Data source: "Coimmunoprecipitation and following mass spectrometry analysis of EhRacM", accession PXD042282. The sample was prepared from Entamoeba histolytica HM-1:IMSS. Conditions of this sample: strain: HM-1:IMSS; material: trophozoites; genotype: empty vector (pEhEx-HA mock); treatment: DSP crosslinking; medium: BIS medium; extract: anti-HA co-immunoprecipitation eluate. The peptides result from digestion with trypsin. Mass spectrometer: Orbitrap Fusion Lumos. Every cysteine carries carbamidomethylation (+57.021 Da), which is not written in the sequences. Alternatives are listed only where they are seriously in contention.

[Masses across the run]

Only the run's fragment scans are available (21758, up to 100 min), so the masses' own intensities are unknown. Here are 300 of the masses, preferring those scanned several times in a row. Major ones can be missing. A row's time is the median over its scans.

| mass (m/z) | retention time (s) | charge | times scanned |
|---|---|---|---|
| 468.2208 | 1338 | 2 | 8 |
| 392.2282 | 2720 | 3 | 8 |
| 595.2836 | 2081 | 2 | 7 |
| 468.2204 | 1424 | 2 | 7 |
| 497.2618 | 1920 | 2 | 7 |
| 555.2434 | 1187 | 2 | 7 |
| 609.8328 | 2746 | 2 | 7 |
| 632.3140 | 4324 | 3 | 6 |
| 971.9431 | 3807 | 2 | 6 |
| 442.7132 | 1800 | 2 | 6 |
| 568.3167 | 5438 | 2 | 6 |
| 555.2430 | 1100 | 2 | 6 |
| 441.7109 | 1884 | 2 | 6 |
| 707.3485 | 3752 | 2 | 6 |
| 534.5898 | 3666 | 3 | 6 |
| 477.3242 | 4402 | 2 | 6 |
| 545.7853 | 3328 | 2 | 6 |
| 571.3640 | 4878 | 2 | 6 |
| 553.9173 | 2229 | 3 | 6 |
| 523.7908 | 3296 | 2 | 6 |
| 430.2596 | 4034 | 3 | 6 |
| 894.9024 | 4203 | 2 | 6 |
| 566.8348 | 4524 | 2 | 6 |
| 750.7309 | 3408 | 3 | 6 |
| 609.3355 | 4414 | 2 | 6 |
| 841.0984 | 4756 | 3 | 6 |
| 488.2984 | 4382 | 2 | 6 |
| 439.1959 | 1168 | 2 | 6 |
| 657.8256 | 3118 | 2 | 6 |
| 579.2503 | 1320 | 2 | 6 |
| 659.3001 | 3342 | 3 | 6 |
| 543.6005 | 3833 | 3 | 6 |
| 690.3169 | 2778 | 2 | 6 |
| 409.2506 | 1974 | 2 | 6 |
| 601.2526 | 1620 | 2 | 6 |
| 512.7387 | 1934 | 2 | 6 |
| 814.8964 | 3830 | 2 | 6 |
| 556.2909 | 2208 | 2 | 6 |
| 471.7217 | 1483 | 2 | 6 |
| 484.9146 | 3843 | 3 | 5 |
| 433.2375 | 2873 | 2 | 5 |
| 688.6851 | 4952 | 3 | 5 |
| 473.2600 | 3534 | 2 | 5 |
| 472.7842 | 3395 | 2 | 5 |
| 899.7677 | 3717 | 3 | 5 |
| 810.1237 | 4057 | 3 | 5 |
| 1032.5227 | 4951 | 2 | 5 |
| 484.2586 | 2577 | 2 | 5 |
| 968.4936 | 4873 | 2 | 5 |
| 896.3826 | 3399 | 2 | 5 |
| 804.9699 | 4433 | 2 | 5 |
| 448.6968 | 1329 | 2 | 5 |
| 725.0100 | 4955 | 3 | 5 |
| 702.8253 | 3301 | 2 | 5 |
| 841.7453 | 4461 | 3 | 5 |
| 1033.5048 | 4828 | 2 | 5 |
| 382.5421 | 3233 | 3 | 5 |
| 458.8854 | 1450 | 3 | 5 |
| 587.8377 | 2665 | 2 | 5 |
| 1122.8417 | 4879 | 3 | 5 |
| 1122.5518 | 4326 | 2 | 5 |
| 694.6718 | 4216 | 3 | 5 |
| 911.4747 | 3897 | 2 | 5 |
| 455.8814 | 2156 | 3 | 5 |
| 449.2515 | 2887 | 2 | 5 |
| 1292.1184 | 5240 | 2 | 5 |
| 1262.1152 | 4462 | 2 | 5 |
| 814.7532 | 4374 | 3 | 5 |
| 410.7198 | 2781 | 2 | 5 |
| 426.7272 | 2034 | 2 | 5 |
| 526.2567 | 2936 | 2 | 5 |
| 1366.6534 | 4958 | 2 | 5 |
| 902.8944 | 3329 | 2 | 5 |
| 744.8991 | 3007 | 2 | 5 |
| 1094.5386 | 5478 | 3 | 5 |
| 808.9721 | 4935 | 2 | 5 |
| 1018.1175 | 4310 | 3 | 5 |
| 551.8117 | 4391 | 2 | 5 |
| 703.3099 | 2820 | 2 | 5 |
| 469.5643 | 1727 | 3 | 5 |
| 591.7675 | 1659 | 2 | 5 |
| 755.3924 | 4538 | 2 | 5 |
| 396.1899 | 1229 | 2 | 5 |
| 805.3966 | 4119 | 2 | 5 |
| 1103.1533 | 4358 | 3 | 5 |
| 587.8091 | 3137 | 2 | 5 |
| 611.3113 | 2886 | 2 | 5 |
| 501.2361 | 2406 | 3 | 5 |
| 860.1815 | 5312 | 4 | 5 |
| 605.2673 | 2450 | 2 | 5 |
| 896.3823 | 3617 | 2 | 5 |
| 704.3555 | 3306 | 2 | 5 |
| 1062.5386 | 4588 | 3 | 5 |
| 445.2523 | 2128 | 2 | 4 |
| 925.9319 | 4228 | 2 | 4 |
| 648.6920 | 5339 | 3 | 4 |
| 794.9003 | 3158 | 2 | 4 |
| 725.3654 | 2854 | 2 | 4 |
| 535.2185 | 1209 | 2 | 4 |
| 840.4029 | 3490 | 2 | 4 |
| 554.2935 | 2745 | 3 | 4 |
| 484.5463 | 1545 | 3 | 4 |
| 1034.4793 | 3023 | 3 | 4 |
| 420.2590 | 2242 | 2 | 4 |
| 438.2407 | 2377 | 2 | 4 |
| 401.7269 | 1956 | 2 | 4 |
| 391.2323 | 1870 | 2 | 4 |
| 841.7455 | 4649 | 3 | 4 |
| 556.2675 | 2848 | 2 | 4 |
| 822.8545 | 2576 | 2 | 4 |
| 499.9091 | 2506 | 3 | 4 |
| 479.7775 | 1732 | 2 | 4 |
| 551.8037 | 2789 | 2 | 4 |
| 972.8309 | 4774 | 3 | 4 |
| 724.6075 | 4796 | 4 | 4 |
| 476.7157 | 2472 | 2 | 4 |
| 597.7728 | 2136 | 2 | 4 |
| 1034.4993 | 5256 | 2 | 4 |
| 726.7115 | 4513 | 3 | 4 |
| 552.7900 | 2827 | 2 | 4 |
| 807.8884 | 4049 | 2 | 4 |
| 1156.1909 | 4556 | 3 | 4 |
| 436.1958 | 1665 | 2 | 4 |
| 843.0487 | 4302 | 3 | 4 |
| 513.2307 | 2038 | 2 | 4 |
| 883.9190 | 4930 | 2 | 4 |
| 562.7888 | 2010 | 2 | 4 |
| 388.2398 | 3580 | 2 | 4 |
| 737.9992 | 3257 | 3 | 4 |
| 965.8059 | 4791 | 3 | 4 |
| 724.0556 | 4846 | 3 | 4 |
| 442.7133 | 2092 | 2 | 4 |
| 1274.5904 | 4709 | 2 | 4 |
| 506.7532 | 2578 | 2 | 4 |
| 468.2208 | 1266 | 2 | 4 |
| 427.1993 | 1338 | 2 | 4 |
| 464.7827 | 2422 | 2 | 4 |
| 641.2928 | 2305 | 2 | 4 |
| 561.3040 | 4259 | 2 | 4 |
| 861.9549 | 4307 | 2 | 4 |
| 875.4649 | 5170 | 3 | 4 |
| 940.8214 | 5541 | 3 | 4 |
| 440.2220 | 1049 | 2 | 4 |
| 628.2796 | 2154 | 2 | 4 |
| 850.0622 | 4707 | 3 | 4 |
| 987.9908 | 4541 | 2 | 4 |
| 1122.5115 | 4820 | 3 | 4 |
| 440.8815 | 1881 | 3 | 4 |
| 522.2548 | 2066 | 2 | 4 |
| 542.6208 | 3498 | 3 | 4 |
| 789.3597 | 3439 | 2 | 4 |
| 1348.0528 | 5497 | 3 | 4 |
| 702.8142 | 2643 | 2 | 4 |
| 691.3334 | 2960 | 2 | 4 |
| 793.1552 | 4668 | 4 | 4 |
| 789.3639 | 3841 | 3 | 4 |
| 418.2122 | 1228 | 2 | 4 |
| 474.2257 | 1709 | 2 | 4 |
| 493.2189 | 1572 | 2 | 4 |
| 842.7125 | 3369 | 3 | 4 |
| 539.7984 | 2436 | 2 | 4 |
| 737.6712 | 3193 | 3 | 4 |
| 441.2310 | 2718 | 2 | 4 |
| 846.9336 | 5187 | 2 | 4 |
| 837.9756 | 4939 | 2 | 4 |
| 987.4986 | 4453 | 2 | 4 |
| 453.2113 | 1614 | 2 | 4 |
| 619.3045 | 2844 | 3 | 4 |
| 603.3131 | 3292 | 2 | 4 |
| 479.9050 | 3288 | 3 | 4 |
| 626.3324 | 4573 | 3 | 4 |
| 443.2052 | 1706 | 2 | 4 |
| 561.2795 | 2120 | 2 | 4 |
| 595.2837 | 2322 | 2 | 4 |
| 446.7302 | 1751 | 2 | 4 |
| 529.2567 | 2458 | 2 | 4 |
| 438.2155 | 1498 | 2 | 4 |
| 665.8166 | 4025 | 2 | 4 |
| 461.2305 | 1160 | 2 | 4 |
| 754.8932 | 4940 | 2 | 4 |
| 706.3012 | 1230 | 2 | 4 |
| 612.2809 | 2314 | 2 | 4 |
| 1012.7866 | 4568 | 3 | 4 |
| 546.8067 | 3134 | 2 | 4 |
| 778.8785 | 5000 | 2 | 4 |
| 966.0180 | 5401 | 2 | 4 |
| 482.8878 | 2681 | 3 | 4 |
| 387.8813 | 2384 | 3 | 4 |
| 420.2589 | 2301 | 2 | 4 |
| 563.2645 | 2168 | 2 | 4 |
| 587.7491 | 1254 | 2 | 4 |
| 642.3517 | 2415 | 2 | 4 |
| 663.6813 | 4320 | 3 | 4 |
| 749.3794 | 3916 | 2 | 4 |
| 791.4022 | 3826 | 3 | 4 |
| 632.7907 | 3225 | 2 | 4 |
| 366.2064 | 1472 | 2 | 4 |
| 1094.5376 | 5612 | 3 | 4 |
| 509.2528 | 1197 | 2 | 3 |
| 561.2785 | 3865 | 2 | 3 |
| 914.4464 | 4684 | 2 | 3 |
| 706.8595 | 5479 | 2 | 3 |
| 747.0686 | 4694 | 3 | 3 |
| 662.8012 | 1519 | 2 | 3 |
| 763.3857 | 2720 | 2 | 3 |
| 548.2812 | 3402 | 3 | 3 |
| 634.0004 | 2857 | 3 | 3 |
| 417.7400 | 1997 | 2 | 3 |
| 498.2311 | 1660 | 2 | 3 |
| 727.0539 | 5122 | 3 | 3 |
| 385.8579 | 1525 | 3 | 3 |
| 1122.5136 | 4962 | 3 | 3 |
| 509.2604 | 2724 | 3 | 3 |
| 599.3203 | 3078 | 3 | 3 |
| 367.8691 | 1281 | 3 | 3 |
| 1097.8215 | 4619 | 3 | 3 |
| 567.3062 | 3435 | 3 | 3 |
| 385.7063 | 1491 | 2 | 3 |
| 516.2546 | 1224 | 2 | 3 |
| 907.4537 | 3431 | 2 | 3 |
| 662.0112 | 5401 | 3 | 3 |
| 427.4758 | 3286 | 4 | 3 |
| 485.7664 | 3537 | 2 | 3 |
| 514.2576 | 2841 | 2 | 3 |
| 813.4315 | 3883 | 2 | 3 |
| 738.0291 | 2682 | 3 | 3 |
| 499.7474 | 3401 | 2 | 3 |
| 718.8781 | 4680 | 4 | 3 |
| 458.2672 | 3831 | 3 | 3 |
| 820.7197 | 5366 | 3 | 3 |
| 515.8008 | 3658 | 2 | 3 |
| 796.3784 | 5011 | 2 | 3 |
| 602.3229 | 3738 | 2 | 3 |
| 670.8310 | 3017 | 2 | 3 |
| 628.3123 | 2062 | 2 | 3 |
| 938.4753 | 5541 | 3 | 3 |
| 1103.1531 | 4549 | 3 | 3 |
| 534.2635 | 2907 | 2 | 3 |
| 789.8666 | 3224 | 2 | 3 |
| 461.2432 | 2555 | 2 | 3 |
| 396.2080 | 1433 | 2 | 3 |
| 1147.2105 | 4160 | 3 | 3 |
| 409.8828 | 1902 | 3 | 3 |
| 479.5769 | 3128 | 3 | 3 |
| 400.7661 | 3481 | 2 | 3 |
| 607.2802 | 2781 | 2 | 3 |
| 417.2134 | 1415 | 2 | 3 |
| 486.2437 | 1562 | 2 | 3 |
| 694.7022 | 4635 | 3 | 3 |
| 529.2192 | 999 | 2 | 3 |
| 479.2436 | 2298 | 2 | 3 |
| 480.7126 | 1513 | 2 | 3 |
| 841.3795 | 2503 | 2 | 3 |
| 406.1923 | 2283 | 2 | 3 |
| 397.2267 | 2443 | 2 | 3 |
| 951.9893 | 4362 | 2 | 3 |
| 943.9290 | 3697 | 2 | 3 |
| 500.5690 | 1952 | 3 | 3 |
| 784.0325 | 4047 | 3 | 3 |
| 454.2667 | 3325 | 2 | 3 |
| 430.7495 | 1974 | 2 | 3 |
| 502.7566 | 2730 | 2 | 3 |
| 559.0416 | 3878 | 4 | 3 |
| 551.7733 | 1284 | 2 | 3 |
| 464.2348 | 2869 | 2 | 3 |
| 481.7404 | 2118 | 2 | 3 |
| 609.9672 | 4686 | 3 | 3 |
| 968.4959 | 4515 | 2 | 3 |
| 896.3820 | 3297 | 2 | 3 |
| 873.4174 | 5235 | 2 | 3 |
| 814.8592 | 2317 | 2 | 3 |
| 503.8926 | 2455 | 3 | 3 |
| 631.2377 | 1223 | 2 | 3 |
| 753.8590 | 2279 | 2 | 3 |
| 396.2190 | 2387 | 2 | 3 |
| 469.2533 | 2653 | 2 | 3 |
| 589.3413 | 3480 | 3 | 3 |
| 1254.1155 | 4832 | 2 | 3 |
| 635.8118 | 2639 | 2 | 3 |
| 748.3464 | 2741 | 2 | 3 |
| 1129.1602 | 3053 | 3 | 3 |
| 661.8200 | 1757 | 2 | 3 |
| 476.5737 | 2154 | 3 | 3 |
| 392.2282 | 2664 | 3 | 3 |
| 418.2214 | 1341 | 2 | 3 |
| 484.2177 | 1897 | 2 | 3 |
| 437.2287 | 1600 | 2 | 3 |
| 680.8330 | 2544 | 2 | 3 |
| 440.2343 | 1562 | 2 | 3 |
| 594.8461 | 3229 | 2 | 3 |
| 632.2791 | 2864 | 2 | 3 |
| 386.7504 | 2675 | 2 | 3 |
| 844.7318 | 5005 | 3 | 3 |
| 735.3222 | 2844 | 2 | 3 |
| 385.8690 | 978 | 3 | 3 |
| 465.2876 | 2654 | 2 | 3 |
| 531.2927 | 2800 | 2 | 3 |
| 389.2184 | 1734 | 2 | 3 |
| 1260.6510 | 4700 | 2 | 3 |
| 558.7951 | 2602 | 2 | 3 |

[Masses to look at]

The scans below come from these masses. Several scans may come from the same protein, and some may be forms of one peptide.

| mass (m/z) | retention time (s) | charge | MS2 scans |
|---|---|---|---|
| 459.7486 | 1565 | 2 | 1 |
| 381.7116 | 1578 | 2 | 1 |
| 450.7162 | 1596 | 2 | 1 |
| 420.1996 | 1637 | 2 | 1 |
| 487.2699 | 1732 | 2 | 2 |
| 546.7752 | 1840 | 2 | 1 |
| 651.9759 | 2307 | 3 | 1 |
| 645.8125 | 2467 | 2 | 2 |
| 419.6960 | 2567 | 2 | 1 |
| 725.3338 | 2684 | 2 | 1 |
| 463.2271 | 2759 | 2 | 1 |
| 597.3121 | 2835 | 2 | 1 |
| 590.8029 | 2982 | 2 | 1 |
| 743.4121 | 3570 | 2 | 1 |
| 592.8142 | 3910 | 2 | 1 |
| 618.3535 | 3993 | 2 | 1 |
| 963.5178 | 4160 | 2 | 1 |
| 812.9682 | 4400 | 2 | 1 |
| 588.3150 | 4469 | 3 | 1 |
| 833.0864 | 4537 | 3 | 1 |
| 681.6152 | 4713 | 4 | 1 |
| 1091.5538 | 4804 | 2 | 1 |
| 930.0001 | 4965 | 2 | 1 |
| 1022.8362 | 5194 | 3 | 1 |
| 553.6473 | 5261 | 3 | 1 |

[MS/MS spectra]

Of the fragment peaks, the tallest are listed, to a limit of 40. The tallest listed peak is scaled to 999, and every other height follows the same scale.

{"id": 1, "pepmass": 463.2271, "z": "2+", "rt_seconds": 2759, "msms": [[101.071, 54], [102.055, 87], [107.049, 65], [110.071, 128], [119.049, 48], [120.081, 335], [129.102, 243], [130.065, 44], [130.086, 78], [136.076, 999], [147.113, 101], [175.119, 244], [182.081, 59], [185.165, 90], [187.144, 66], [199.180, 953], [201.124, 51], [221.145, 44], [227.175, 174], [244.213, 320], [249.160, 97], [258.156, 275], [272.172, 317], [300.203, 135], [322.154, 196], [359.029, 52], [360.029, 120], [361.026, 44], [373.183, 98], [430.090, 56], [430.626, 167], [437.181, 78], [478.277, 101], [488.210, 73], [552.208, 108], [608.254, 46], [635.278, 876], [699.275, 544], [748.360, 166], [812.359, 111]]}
Candidate: IIFDDM[+15.9949]R - 99%
Peak identities: 120.08 is immonium F; 175.12 is y1; 199.18 is a2; 227.18 is b2; 258.16 is y2-CH4SO; 322.15 is y2; 373.18 is y3-CH4SO; 437.18 is y3; 488.21 is y4-CH4SO; 552.21 is y4; 635.28 is y5-CH4SO; 699.28 is y5; 748.36 is y6-CH4SO; 812.36 is y6

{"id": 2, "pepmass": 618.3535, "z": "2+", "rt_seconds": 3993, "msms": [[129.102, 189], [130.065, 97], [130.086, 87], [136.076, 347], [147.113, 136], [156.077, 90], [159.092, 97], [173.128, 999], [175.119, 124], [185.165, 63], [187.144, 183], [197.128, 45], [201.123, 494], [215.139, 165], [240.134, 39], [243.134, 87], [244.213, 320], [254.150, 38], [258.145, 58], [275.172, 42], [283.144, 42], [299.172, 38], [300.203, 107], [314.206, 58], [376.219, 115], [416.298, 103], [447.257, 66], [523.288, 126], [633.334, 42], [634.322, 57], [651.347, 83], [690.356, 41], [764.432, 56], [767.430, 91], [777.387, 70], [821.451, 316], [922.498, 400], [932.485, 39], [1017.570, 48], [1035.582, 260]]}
Candidate: SILTGLQFTQK - 99%
Peak identities: 129.10 is y1-H2O; 130.09 is y1-NH3; 147.11 is y1; 173.13 is a2; 187.14 is internal LT-CO; 197.13 is internal LT-H2O; 201.12 is b2; 215.14 is internal LT; 258.15 is y2-NH3; 275.17 is y2; 299.17 is internal GLQ; 314.21 is b3; 376.22 is y3; 523.29 is y4; 633.33 is y5-H2O; 634.32 is y5-NH3; 651.35 is y5; 764.43 is y6; 821.45 is y7; 922.50 is y8; 1017.57 is y9-H2O; 1035.58 is y9

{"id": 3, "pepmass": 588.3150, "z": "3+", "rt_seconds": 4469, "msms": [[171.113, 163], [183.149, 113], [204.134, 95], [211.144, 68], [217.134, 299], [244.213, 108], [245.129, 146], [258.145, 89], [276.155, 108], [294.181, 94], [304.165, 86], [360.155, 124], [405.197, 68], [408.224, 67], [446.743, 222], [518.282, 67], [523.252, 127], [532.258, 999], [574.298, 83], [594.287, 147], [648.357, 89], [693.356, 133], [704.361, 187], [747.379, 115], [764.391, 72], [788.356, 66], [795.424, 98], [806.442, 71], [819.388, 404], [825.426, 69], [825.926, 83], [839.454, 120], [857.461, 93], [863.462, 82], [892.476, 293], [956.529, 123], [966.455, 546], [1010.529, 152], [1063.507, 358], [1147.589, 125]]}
Candidate: IGVFAQHFVDQLNFK - 99%
Peak identities: 171.11 is b2; 294.18 is y2; 408.22 is y3; 574.30 is y9²⁺; 747.38 is y12²⁺; 764.39 is y6; 825.43 is y14²⁺; 825.93 is y14²⁺ iso1; 863.46 is y7; 1010.53 is y8; 1147.59 is y9
Likely co-fragmented peptide: IPFDWLEEK (2+), giving 211.14 is b2; 276.16 is y2; 405.20 is y3; 518.28 is y4; 704.36 is y5; 819.39 is y6; 966.46 is y7; 1063.51 is y8

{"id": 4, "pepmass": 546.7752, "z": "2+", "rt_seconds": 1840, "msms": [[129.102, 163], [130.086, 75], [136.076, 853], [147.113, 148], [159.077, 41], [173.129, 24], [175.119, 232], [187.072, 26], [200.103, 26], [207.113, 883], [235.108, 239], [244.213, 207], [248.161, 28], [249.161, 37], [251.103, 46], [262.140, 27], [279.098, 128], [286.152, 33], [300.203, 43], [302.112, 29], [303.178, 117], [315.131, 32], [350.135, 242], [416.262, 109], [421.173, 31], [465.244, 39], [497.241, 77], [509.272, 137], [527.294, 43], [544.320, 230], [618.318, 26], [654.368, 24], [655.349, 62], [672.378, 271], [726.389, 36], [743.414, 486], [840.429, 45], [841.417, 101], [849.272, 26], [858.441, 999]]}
Candidate: AYDAQQIQR - 99%
Peak identities: 136.08 is immonium Y; 159.08 is internal DA-CO; 175.12 is y1; 187.07 is internal DA; 200.10 is internal AQ; 207.11 is a2; 235.11 is b2; 251.10 is internal YD-CO; 279.10 is internal YD; 286.15 is y2-NH3; 303.18 is y2; 315.13 is internal DAQ; 350.14 is b3; 416.26 is y3; 421.17 is b4; 527.29 is y4-NH3; 544.32 is y4; 655.35 is y5-NH3; 672.38 is y5; 726.39 is y6-NH3; 743.41 is y6; 840.43 is y7-H2O; 841.42 is y7-NH3; 858.44 is y7

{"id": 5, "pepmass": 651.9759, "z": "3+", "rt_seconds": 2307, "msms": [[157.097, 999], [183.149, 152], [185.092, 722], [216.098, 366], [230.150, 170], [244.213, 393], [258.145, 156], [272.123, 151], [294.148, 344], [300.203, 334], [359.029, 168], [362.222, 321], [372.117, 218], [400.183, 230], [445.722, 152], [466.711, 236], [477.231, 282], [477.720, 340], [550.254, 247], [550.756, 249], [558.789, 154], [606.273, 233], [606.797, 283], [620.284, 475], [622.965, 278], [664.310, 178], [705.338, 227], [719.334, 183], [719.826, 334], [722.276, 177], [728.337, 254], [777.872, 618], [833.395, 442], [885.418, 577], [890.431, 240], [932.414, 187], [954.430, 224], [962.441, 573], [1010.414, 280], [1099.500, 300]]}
Candidate: SPSQVQDLHEQVESNEK - 99%
Peak identities: 157.10 is a2; 185.09 is b2; 216.10 is internal SQ; 258.15 is y2-H2O; 272.12 is b3; 400.18 is b4; 477.23 is y4; 550.25 is y9²⁺; 550.76 is y9²⁺ iso1; 606.27 is y5; 606.80 is y10²⁺; 622.97 is y16³⁺; 664.31 is y11²⁺; 705.34 is y6; 719.33 is y12-H2O²⁺; 719.83 is y12-NH3²⁺; 728.34 is y12²⁺; 777.87 is y13²⁺; 833.40 is y7; 885.42 is y15²⁺; 962.44 is y8; 1099.50 is y9

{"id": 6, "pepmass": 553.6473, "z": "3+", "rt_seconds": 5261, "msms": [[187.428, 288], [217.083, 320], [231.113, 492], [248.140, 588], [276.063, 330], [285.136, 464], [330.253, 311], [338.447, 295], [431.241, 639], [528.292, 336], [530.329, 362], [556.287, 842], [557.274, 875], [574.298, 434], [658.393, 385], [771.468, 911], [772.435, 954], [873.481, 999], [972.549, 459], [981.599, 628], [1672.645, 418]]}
Candidate: QFLNAIVTDIIHFK - 90%
Peak identities: 217.08 is internal TD; 248.14 is a2; 285.14 is internal HF; 431.24 is y3; 556.29 is b5-H2O; 557.27 is b5-NH3; 574.30 is b5; 772.44 is y6; 873.48 is y7; 972.55 is y8

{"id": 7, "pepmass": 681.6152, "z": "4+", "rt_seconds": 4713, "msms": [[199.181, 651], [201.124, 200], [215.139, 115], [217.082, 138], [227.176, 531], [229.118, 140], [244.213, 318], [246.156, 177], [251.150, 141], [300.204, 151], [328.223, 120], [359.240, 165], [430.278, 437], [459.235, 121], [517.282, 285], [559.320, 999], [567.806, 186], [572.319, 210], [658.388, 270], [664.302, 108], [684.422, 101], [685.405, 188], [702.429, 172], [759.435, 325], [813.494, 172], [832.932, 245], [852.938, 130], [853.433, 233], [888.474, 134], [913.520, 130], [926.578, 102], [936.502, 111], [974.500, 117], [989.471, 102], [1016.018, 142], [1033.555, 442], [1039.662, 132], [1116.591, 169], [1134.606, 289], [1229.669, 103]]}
Candidate: QPHLLLLDEPSNHLDIETVEALAR - 90%
Peak identities: 201.12 is internal TV; 229.12 is internal LD; 246.16 is y2; 251.15 is internal HL; 359.24 is y3; 430.28 is y4; 459.24 is b4-NH3; 559.32 is y5; 572.32 is b5-NH3; 658.39 is y6; 664.30 is internal PSNHLD; 684.42 is b6-H2O; 685.41 is b6-NH3; 702.43 is b6; 759.44 is y7; 832.93 is y15²⁺; 852.94 is b15-H2O²⁺; 853.43 is b15-NH3²⁺; 888.47 is y8; 913.52 is b8-NH3; 974.50 is b17-NH3²⁺; 1116.59 is y10; 1229.67 is y11
Likely co-fragmented peptide: IITPTEVAEFIK (2+), giving 227.18 is b2; 328.22 is b3; 936.50 is y8; 1033.56 is y9; 1134.61 is y10

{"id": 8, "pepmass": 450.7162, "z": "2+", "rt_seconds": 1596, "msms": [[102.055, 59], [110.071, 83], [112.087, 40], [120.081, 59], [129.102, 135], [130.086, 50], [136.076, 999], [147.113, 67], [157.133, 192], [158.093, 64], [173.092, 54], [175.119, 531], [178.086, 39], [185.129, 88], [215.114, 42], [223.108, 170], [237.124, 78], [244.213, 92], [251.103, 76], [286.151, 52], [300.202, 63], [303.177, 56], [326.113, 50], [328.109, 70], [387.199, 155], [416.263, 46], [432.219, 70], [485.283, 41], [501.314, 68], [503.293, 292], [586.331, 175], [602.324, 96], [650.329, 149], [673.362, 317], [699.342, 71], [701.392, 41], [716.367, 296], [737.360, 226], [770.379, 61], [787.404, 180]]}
Candidate: YSM[+15.9949]SLQR - 99%
Peak identities: 112.09 is immonium R-NH3; 136.08 is immonium Y; 158.09 is y1-NH3; 175.12 is y1; 223.11 is a2; 251.10 is b2; 286.15 is y2-NH3; 303.18 is y2; 416.26 is y3; 485.28 is y4-H2O; 503.29 is y4; 586.33 is y5-CH4SO; 650.33 is y5; 673.36 is y6-CH4SO; 737.36 is y6

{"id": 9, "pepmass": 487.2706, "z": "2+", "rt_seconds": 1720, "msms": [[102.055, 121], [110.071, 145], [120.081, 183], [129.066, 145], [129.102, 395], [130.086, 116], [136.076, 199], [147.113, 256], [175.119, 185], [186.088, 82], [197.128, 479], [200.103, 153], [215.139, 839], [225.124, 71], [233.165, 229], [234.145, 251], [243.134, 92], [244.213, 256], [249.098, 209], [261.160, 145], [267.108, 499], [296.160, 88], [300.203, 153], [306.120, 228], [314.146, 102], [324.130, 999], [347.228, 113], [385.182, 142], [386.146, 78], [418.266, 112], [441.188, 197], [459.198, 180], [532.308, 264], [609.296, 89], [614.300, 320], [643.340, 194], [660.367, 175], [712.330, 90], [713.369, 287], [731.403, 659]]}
Candidate: EIAQNAISK - 99%
Peak identities: 102.06 is a1; 129.10 is y1-H2O; 130.09 is y1-NH3; 147.11 is y1; 215.14 is a2; 225.12 is b2-H2O; 234.15 is y2; 243.13 is b2; 296.16 is b3-H2O; 314.15 is internal AQN; 347.23 is y3; 385.18 is internal AQNA; 418.27 is y4; 532.31 is y5; 609.30 is b6-H2O; 643.34 is y6-NH3; 660.37 is y6; 731.40 is y7

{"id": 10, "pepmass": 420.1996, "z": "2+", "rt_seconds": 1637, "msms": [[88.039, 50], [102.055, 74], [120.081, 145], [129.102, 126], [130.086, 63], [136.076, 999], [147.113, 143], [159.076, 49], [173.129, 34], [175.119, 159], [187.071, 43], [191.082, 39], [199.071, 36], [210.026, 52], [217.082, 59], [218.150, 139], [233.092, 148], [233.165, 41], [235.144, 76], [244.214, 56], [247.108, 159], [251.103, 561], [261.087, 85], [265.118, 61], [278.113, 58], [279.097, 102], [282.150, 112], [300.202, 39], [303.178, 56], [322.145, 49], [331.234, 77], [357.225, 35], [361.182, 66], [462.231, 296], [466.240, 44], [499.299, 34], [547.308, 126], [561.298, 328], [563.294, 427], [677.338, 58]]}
Candidate: DYVTGER - 95%
Peak identities: 88.04 is a1; 102.06 is immonium E; 136.08 is immonium Y; 159.08 is internal TG; 175.12 is y1; 187.07 is internal GE; 251.10 is a2; 261.09 is b2-H2O; 279.10 is b2; 361.18 is y3; 462.23 is y4; 561.30 is y5

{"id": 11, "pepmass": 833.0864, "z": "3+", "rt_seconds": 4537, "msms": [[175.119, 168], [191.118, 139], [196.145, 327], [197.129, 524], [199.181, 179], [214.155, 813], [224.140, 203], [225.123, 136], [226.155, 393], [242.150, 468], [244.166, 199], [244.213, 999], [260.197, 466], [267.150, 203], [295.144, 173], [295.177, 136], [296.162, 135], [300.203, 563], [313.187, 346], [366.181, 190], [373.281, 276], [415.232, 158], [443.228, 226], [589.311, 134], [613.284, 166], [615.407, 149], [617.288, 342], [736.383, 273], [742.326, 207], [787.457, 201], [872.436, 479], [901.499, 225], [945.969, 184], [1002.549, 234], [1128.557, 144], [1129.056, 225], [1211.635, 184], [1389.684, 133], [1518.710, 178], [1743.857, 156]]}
Candidate: QLAFFFPKEEEETNGDEIIIK - 99%
Peak identities: 214.16 is a2; 224.14 is b2-H2O; 225.12 is b2-NH3; 226.16 is internal PK; 242.15 is b2; 260.20 is y2; 267.15 is internal FF-CO; 295.14 is internal FF; 295.18 is b3-H2O; 296.16 is b3-NH3; 313.19 is b3; 366.18 is internal AFF; 373.28 is y3; 443.23 is b4-NH3; 589.31 is b5-H2O; 613.28 is internal PKEEE; 615.41 is y5; 736.38 is b6-H2O; 742.33 is internal PKEEEE; 787.46 is y7; 872.44 is y15²⁺; 901.50 is y8; 945.97 is y16²⁺; 1002.55 is y9; 1128.56 is y19²⁺; 1129.06 is y19²⁺ iso1; 1389.68 is y12; 1518.71 is y13; 1743.86 is y15

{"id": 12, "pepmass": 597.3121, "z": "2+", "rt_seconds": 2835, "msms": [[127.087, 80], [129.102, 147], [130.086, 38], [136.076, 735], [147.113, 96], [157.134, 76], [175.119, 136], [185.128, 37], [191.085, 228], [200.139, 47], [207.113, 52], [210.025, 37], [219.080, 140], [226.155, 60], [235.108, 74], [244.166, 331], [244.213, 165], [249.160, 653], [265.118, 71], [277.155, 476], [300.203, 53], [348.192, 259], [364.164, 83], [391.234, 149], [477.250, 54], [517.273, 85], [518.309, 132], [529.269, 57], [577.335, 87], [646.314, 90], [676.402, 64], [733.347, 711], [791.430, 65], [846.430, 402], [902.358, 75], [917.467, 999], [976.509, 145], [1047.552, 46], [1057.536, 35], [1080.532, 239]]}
Candidate: IYAISENVER - 99%
Peak identities: 136.08 is immonium Y; 157.13 is internal AI-CO; 175.12 is y1; 185.13 is internal AI; 207.11 is internal YA-CO; 235.11 is internal YA; 249.16 is a2; 277.16 is b2; 348.19 is b3; 517.27 is y4; 646.31 is y5; 733.35 is y6; 846.43 is y7; 917.47 is y8; 1080.53 is y9
Likely co-fragmented peptide: M[+15.9949]AGQDVSVFPK (2+), giving 147.11 is y1; 219.08 is b2; 244.17 is y2; 391.23 is y3; 577.34 is y5; 676.40 is y6; 791.43 is y7; 976.51 is y9; 1047.55 is y10

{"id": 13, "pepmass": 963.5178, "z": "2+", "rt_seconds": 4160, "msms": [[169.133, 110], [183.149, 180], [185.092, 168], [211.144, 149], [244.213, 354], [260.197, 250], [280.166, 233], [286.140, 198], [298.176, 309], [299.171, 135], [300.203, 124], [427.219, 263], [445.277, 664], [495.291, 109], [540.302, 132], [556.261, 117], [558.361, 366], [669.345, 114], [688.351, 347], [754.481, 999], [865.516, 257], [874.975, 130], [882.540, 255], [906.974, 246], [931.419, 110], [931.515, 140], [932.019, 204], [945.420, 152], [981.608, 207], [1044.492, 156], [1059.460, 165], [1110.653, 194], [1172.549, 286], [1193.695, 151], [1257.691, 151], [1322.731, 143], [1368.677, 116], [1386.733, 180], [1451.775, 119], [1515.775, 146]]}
Candidate: IPSLEEM[+15.9949]EVQPVIGQLK - 99%
Peak identities: 183.15 is a2; 185.09 is internal PS; 211.14 is b2; 260.20 is y2; 280.17 is b3-H2O; 298.18 is b3; 299.17 is internal IGQ; 427.22 is internal PSLE; 445.28 is y4; 495.29 is internal PVIGQ; 540.30 is b5; 556.26 is internal PSLEE; 558.36 is y5; 669.35 is b6; 754.48 is y7; 865.52 is y8-NH3; 874.98 is y16-CH4SO²⁺; 882.54 is y8; 906.97 is y16²⁺; 931.52 is prec-CH4SO²⁺; 932.02 is prec-CH4SO²⁺ iso1; 945.42 is b8; 981.61 is y9; 1044.49 is b9; 1110.65 is y10; 1172.55 is b10; 1193.70 is y11-CH4SO; 1257.69 is y11; 1322.73 is y12-CH4SO; 1368.68 is b12; 1386.73 is y12; 1451.78 is y13-CH4SO; 1515.78 is y13

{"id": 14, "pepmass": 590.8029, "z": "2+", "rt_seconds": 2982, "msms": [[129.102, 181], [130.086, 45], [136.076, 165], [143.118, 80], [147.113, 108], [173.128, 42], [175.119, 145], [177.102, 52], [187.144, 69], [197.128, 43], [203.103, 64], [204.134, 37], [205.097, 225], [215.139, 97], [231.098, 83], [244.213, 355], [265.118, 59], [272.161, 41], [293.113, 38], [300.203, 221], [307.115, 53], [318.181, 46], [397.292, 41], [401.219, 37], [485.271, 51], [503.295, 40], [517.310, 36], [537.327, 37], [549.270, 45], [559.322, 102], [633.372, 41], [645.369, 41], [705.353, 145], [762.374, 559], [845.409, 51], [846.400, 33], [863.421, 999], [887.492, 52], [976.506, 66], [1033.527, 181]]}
Candidate: FGITGDSSLQR - 99%
Peak identities: 175.12 is y1; 177.10 is a2; 187.14 is internal IT-CO; 197.13 is internal IT-H2O; 205.10 is b2; 215.14 is internal IT; 272.16 is internal GIT; 318.18 is b3; 401.22 is b4-H2O; 503.30 is y4; 705.35 is y6; 762.37 is y7; 845.41 is y8-H2O; 846.40 is y8-NH3; 863.42 is y8; 976.51 is y9; 1033.53 is y10

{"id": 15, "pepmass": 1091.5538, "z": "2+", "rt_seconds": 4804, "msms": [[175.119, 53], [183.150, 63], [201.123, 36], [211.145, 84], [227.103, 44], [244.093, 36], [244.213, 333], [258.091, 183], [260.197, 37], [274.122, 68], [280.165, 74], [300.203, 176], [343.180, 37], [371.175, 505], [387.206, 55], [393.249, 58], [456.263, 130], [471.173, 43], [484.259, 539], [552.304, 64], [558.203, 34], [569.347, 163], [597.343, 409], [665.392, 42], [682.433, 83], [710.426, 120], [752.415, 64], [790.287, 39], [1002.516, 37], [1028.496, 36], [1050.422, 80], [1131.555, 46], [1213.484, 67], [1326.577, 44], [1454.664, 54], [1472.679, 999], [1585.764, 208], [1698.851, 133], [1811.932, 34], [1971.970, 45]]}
Candidate: LPCIIIPEDESYSIEYIK - 99%
Peak identities: 183.15 is a2; 201.12 is internal SI; 211.15 is b2; 227.10 is internal PE; 258.09 is internal PC; 260.20 is y2; 274.12 is internal CI; 343.18 is a3; 371.18 is b3; 387.21 is internal CII; 456.26 is a4; 471.17 is internal PEDE; 484.26 is b4; 552.30 is y4; 558.20 is internal PEDES; 569.35 is a5; 597.34 is b5; 665.39 is y5; 682.43 is a6; 710.43 is b6; 752.42 is y6; 1002.52 is y8; 1131.56 is y9; 1454.66 is y12-H2O; 1472.68 is y12; 1585.76 is y13; 1698.85 is y14; 1811.93 is y15; 1971.97 is y16

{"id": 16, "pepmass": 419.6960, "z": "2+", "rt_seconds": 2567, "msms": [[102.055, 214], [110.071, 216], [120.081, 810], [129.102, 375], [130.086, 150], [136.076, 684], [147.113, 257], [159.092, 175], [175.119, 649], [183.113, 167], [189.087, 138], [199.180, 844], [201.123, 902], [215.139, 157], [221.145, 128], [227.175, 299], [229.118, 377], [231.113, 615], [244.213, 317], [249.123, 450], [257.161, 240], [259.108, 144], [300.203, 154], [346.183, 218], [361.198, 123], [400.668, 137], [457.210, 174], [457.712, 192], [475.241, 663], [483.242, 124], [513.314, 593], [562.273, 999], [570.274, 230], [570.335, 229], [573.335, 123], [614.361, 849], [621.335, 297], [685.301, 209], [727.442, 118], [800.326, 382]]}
Candidate: EFSGGWR - 95%
Peak identities: 102.06 is a1; 120.08 is immonium F; 159.09 is immonium W; 175.12 is y1; 249.12 is a2; 259.11 is b2-H2O; 361.20 is y2; 475.24 is y4; 562.27 is y5
Likely co-fragmented peptide: IDILDDSHGNR (3+), giving 229.12 is b2; 346.18 is y3; 483.24 is y4; 570.27 is y5; 685.30 is y6; 800.33 is y7

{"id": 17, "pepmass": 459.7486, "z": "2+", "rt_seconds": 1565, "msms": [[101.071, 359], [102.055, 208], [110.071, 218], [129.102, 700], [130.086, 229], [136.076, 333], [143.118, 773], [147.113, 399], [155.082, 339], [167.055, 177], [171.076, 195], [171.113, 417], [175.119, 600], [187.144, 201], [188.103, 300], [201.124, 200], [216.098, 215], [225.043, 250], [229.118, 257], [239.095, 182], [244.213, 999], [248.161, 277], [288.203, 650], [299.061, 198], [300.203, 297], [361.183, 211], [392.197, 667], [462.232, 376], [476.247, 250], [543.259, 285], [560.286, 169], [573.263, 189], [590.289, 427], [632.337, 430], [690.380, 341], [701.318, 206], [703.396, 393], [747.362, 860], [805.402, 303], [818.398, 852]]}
Candidate: LDTLSGGQK - 90%
Peak identities: 101.07 is immonium Q; 129.10 is y1-H2O; 130.09 is y1-NH3; 147.11 is y1; 201.12 is a2; 229.12 is b2; 476.25 is y5; 690.38 is y7; 805.40 is y8

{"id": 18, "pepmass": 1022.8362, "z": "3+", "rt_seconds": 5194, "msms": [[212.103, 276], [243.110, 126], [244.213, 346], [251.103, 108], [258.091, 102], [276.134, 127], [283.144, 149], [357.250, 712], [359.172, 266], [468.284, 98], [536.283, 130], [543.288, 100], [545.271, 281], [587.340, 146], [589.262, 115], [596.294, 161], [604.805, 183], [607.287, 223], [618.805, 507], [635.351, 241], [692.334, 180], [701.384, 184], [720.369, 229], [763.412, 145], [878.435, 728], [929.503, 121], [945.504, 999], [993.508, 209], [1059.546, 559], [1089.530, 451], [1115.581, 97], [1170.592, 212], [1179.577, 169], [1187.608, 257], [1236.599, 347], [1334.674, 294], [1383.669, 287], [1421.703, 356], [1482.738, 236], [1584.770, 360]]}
Candidate: LGDLHVGADPNFFVYSFQNPFNTEPLK - 99%
Peak identities: 212.10 is internal PN; 243.11 is internal QN; 251.10 is internal YS; 276.13 is internal FQ; 357.25 is y3; 359.17 is internal PNF; 468.28 is y4-H2O; 536.28 is b5; 545.27 is b11²⁺; 587.34 is y5; 589.26 is internal PFNTE; 618.81 is b12²⁺; 635.35 is b6; 692.33 is b13²⁺; 701.38 is y6; 763.41 is b8; 878.44 is b9; 945.50 is y8; 1059.55 is y9; 1089.53 is b11; 1187.61 is y10; 1236.60 is b12; 1334.67 is y11; 1383.67 is b13; 1421.70 is y12; 1482.74 is b14; 1584.77 is y13

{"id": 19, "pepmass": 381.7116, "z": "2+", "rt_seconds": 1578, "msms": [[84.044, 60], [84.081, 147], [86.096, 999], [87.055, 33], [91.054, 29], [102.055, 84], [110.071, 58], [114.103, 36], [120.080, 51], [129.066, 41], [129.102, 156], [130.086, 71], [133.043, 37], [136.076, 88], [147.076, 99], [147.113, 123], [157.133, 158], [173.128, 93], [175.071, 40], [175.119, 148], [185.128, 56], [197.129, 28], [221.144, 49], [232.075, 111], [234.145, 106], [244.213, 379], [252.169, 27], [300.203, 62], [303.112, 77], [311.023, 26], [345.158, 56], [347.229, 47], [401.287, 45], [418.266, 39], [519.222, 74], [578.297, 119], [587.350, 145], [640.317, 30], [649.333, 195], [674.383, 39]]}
Candidate: LACAISK - 99%
Peak identities: 84.08 is immonium K-NH3; 86.10 is immonium L/I; 129.10 is y1-H2O; 130.09 is y1-NH3; 133.04 is immonium C(cam); 147.11 is y1; 157.13 is a2; 185.13 is b2; 232.08 is internal AC; 234.15 is y2; 303.11 is internal ACA; 345.16 is b3; 347.23 is y3; 418.27 is y4; 578.30 is y5; 649.33 is y6

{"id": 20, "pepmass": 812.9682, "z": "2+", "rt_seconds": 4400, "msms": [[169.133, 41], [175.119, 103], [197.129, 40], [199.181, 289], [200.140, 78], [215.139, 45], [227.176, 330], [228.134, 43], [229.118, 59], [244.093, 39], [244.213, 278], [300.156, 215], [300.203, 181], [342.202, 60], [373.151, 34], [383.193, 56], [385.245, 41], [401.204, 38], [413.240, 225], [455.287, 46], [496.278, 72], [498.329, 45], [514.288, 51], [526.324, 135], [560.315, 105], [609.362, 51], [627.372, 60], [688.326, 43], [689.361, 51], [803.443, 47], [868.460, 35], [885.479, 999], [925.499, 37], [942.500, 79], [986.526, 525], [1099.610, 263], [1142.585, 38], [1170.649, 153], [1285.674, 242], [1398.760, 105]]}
Candidate: LLIDALTPVEGTVQR - 99%
Peak identities: 169.13 is internal PV-CO; 175.12 is y1; 197.13 is internal PV; 199.18 is a2; 200.14 is internal VQ-CO; 215.14 is internal LT; 227.18 is b2; 228.13 is internal VQ; 229.12 is internal ID; 300.16 is internal IDA; 342.20 is internal LID; 383.19 is internal PVEG; 401.20 is internal DALT; 413.24 is internal LIDA; 455.29 is b4; 498.33 is a5; 526.32 is b5; 560.32 is y5; 689.36 is y6; 868.46 is y8-NH3; 885.48 is y8; 986.53 is y9; 1099.61 is y10; 1170.65 is y11; 1285.67 is y12; 1398.76 is y13

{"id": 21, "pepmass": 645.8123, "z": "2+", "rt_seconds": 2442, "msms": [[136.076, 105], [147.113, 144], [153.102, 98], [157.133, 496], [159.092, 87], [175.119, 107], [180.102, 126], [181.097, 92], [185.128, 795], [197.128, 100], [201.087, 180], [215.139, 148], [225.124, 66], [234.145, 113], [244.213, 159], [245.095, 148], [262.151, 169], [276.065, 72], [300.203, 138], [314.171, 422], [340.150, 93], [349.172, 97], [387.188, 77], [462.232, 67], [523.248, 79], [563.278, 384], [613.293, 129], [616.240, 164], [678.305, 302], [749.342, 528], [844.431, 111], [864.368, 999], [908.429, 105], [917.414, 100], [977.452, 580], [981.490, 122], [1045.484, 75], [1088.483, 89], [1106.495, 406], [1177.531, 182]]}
Candidate: LAELDADTAESR - 99%
Peak identities: 157.13 is a2; 175.12 is y1; 185.13 is b2; 201.09 is internal AE; 262.15 is y2; 314.17 is b3; 462.23 is y4; 563.28 is y5; 678.31 is y6; 749.34 is y7; 864.37 is y8; 977.45 is y9; 1088.48 is y10-H2O; 1106.50 is y10; 1177.53 is y11

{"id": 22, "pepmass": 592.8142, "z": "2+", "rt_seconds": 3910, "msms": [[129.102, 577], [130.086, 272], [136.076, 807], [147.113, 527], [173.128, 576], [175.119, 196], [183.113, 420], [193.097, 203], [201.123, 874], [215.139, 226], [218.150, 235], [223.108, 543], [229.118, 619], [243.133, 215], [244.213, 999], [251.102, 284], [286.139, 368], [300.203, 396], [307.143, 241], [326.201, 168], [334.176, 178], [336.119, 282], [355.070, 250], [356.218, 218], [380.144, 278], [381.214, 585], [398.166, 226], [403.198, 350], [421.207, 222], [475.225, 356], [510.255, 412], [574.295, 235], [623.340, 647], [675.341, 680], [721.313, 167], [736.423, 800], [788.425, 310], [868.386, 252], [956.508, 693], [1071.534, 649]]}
Candidate: LDGYLLEYAK - 99%
Peak identities: 129.10 is y1-H2O; 130.09 is y1-NH3; 136.08 is immonium Y; 147.11 is y1; 201.12 is a2; 215.14 is internal LE-CO; 218.15 is y2; 229.12 is b2; 243.13 is internal LE; 286.14 is b3; 334.18 is internal GYL; 336.12 is internal DGY; 356.22 is internal LLE; 381.21 is y3; 510.26 is y4; 623.34 is y5; 736.42 is y6; 956.51 is y8; 1071.53 is y9
Likely co-fragmented peptide: SYELPDGQVITVGNER (3+), giving 175.12 is y1; 251.10 is b2; 380.14 is b3; 475.23 is y4; 574.30 is y5; 675.34 is y6; 788.43 is y7

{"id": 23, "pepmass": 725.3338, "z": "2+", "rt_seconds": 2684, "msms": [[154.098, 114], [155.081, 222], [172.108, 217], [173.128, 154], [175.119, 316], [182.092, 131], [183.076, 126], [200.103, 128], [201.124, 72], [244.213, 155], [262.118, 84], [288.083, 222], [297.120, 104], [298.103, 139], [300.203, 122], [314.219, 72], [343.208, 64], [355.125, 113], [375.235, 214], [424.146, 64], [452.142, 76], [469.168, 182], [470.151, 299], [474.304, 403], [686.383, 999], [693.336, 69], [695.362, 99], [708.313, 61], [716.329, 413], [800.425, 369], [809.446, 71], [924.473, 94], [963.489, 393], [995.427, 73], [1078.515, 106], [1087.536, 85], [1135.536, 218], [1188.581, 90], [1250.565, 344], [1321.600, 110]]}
Candidate: QADGDYNPDVSIR - 99%
Peak identities: 172.11 is a2; 173.13 is internal SI-CO; 175.12 is y1; 182.09 is b2-H2O; 183.08 is b2-NH3; 200.10 is b2; 201.12 is internal SI; 288.08 is internal DGD; 297.12 is b3-H2O; 298.10 is b3-NH3; 355.13 is b4-NH3; 375.24 is y3; 469.17 is b5-H2O; 470.15 is b5-NH3; 474.30 is y4; 686.38 is y6; 716.33 is prec-H2O²⁺; 800.43 is y7; 963.49 is y8; 1078.52 is y9; 1135.54 is y10; 1250.57 is y11; 1321.60 is y12

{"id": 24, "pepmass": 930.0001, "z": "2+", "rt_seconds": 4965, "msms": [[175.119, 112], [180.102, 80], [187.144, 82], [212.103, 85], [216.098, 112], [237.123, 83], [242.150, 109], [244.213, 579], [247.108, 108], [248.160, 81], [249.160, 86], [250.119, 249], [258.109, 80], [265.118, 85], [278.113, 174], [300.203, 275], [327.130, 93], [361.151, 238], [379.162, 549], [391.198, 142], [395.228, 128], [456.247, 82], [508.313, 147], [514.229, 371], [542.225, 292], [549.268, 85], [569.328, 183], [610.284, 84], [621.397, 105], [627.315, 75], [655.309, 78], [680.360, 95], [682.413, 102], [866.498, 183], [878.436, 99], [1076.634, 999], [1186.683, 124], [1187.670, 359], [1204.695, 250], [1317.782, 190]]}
Candidate: YTNYIQPISSALLFTK - 99%
Peak identities: 216.10 is internal TN; 237.12 is a2; 242.15 is internal IQ; 247.11 is b2-H2O; 248.16 is y2; 250.12 is internal NY-CO; 265.12 is b2; 278.11 is internal NY; 361.15 is b3-H2O; 379.16 is b3; 391.20 is internal NYI; 395.23 is y3; 456.25 is internal PISSA; 508.31 is y4; 514.23 is a4; 542.23 is b4; 569.33 is internal PISSAL; 621.40 is y5; 627.32 is a5; 655.31 is b5; 866.50 is y8; 1076.63 is y10; 1186.68 is y11-H2O; 1187.67 is y11-NH3; 1204.70 is y11; 1317.78 is y12

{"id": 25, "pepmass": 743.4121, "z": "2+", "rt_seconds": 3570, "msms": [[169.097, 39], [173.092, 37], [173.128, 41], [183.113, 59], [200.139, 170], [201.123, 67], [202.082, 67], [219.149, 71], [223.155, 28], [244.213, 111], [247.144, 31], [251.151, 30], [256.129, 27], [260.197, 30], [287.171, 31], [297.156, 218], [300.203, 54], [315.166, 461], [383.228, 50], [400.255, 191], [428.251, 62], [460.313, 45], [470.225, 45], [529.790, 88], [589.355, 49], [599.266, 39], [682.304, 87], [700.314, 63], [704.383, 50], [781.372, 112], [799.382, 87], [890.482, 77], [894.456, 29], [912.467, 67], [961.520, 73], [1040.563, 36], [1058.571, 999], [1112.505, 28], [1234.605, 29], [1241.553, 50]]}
Candidate: LSNIPASVDETVIK - 99%
Peak identities: 169.10 is internal PA; 173.13 is a2; 183.11 is b2-H2O; 201.12 is b2; 202.08 is internal SN; 256.13 is internal PAS; 260.20 is y2; 287.17 is a3; 297.16 is b3-H2O; 315.17 is b3; 400.26 is a4; 428.25 is b4; 460.31 is y4; 470.23 is internal PASVD; 529.79 is y10²⁺; 589.36 is y5; 599.27 is internal PASVDE; 704.38 is y6; 890.48 is y8; 961.52 is y9; 1040.56 is y10-H2O; 1058.57 is y10

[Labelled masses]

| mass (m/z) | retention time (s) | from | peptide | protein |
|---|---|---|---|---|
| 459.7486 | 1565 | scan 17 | LDTLSGGQK | Non-transporter ABC protein, putative (C4M3B1) |
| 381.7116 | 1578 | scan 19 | LACAISK | RNA recognition motif domain containing protein (C4MAK5) |
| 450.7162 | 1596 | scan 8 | YSM[+15.9949]SLQR | Protein arginine N-methyltransferase (C4M7H0) |
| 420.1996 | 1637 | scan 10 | DYVTGER | RNA recognition motif domain containing protein (C4MAK5) |
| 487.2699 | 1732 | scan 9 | EIAQNAISK | RNA recognition motif domain containing protein (C4MAK5) |
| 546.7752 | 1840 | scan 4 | AYDAQQIQR | Non-transporter ABC protein, putative (C4M3B1) |
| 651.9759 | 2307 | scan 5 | SPSQVQDLHEQVESNEK | TLDc domain-containing protein (C4M6Q7) |
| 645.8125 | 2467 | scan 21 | LAELDADTAESR | Non-transporter ABC protein, putative (C4M3B1) |
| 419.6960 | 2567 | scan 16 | EFSGGWR | Non-transporter ABC protein, putative (C4M3B1) |
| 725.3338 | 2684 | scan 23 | QADGDYNPDVSIR | RNA recognition motif domain containing protein (C4MAK5) |
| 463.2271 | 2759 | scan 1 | IIFDDM[+15.9949]R | Protein arginine N-methyltransferase (C4M7H0) |
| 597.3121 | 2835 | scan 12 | IYAISENVER | RNA recognition motif domain containing protein (C4MAK5) |
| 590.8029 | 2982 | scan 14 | FGITGDSSLQR | Non-transporter ABC protein, putative (C4M3B1) |
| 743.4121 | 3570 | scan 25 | LSNIPASVDETVIK | RNA recognition motif domain containing protein (C4MAK5) |
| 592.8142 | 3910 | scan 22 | LDGYLLEYAK | RNA recognition motif domain containing protein (C4MAK5) |
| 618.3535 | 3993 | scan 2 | SILTGLQFTQK | Non-transporter ABC protein, putative (C4M3B1) |
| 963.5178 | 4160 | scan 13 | IPSLEEM[+15.9949]EVQPVIGQLK | TLDc domain-containing protein (C4M6Q7) |
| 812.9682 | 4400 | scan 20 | LLIDALTPVEGTVQR | Non-transporter ABC protein, putative (C4M3B1) |
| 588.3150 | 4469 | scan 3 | IGVFAQHFVDQLNFK | Non-transporter ABC protein, putative (C4M3B1) |
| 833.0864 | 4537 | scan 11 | QLAFFFPKEEEETNGDEIIIK | RNA recognition motif domain containing protein (C4MAK5) |
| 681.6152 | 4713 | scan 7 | QPHLLLLDEPSNHLDIETVEALAR | Non-transporter ABC protein, putative (C4M3B1) |
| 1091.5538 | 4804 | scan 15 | LPCIIIPEDESYSIEYIK | Protein arginine N-methyltransferase (C4M7H0) |
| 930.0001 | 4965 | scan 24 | YTNYIQPISSALLFTK | Protein arginine N-methyltransferase (C4M7H0) |
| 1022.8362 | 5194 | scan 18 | LGDLHVGADPNFFVYSFQNPFNTEPLK | TLDc domain-containing protein (C4M6Q7) |
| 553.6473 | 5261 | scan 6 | QFLNAIVTDIIHFK | Non-transporter ABC protein, putative (C4M3B1) |

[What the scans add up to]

- Scans 1, 8, 15 and 24: 4 peptides of Protein arginine N-methyltransferase (EHI_158560, C4M7H0). These scans cover residues 100-117, 369-375, 423-438 and 578-584 of its 586 residues.
- Scans 2, 3, 4, 6, 7, 14, 16, 17, 20 and 21: 10 peptides of Non-transporter ABC protein, putative (EHI_175440, C4M3B1). These scans cover residues 315-326, 329-339, 347-353, 405-418, 446-454, 556-570, 576-590, 616-635 and 647-670 of its 724 residues.
- Scans 5, 13 and 18: 3 peptides of TLDc domain-containing protein (EHI_201280, C4M6Q7). These scans cover residues 154-170, 212-228 and 294-320 of its 398 residues.
- Scans 9, 10, 11, 12, 19, 22, 23 and 25: 8 peptides of RNA recognition motif domain containing protein (EHI_017030, C4MAK5). These scans cover residues 13-33, 35-44, 138-164, 185-191 and 203-228 of its 232 residues.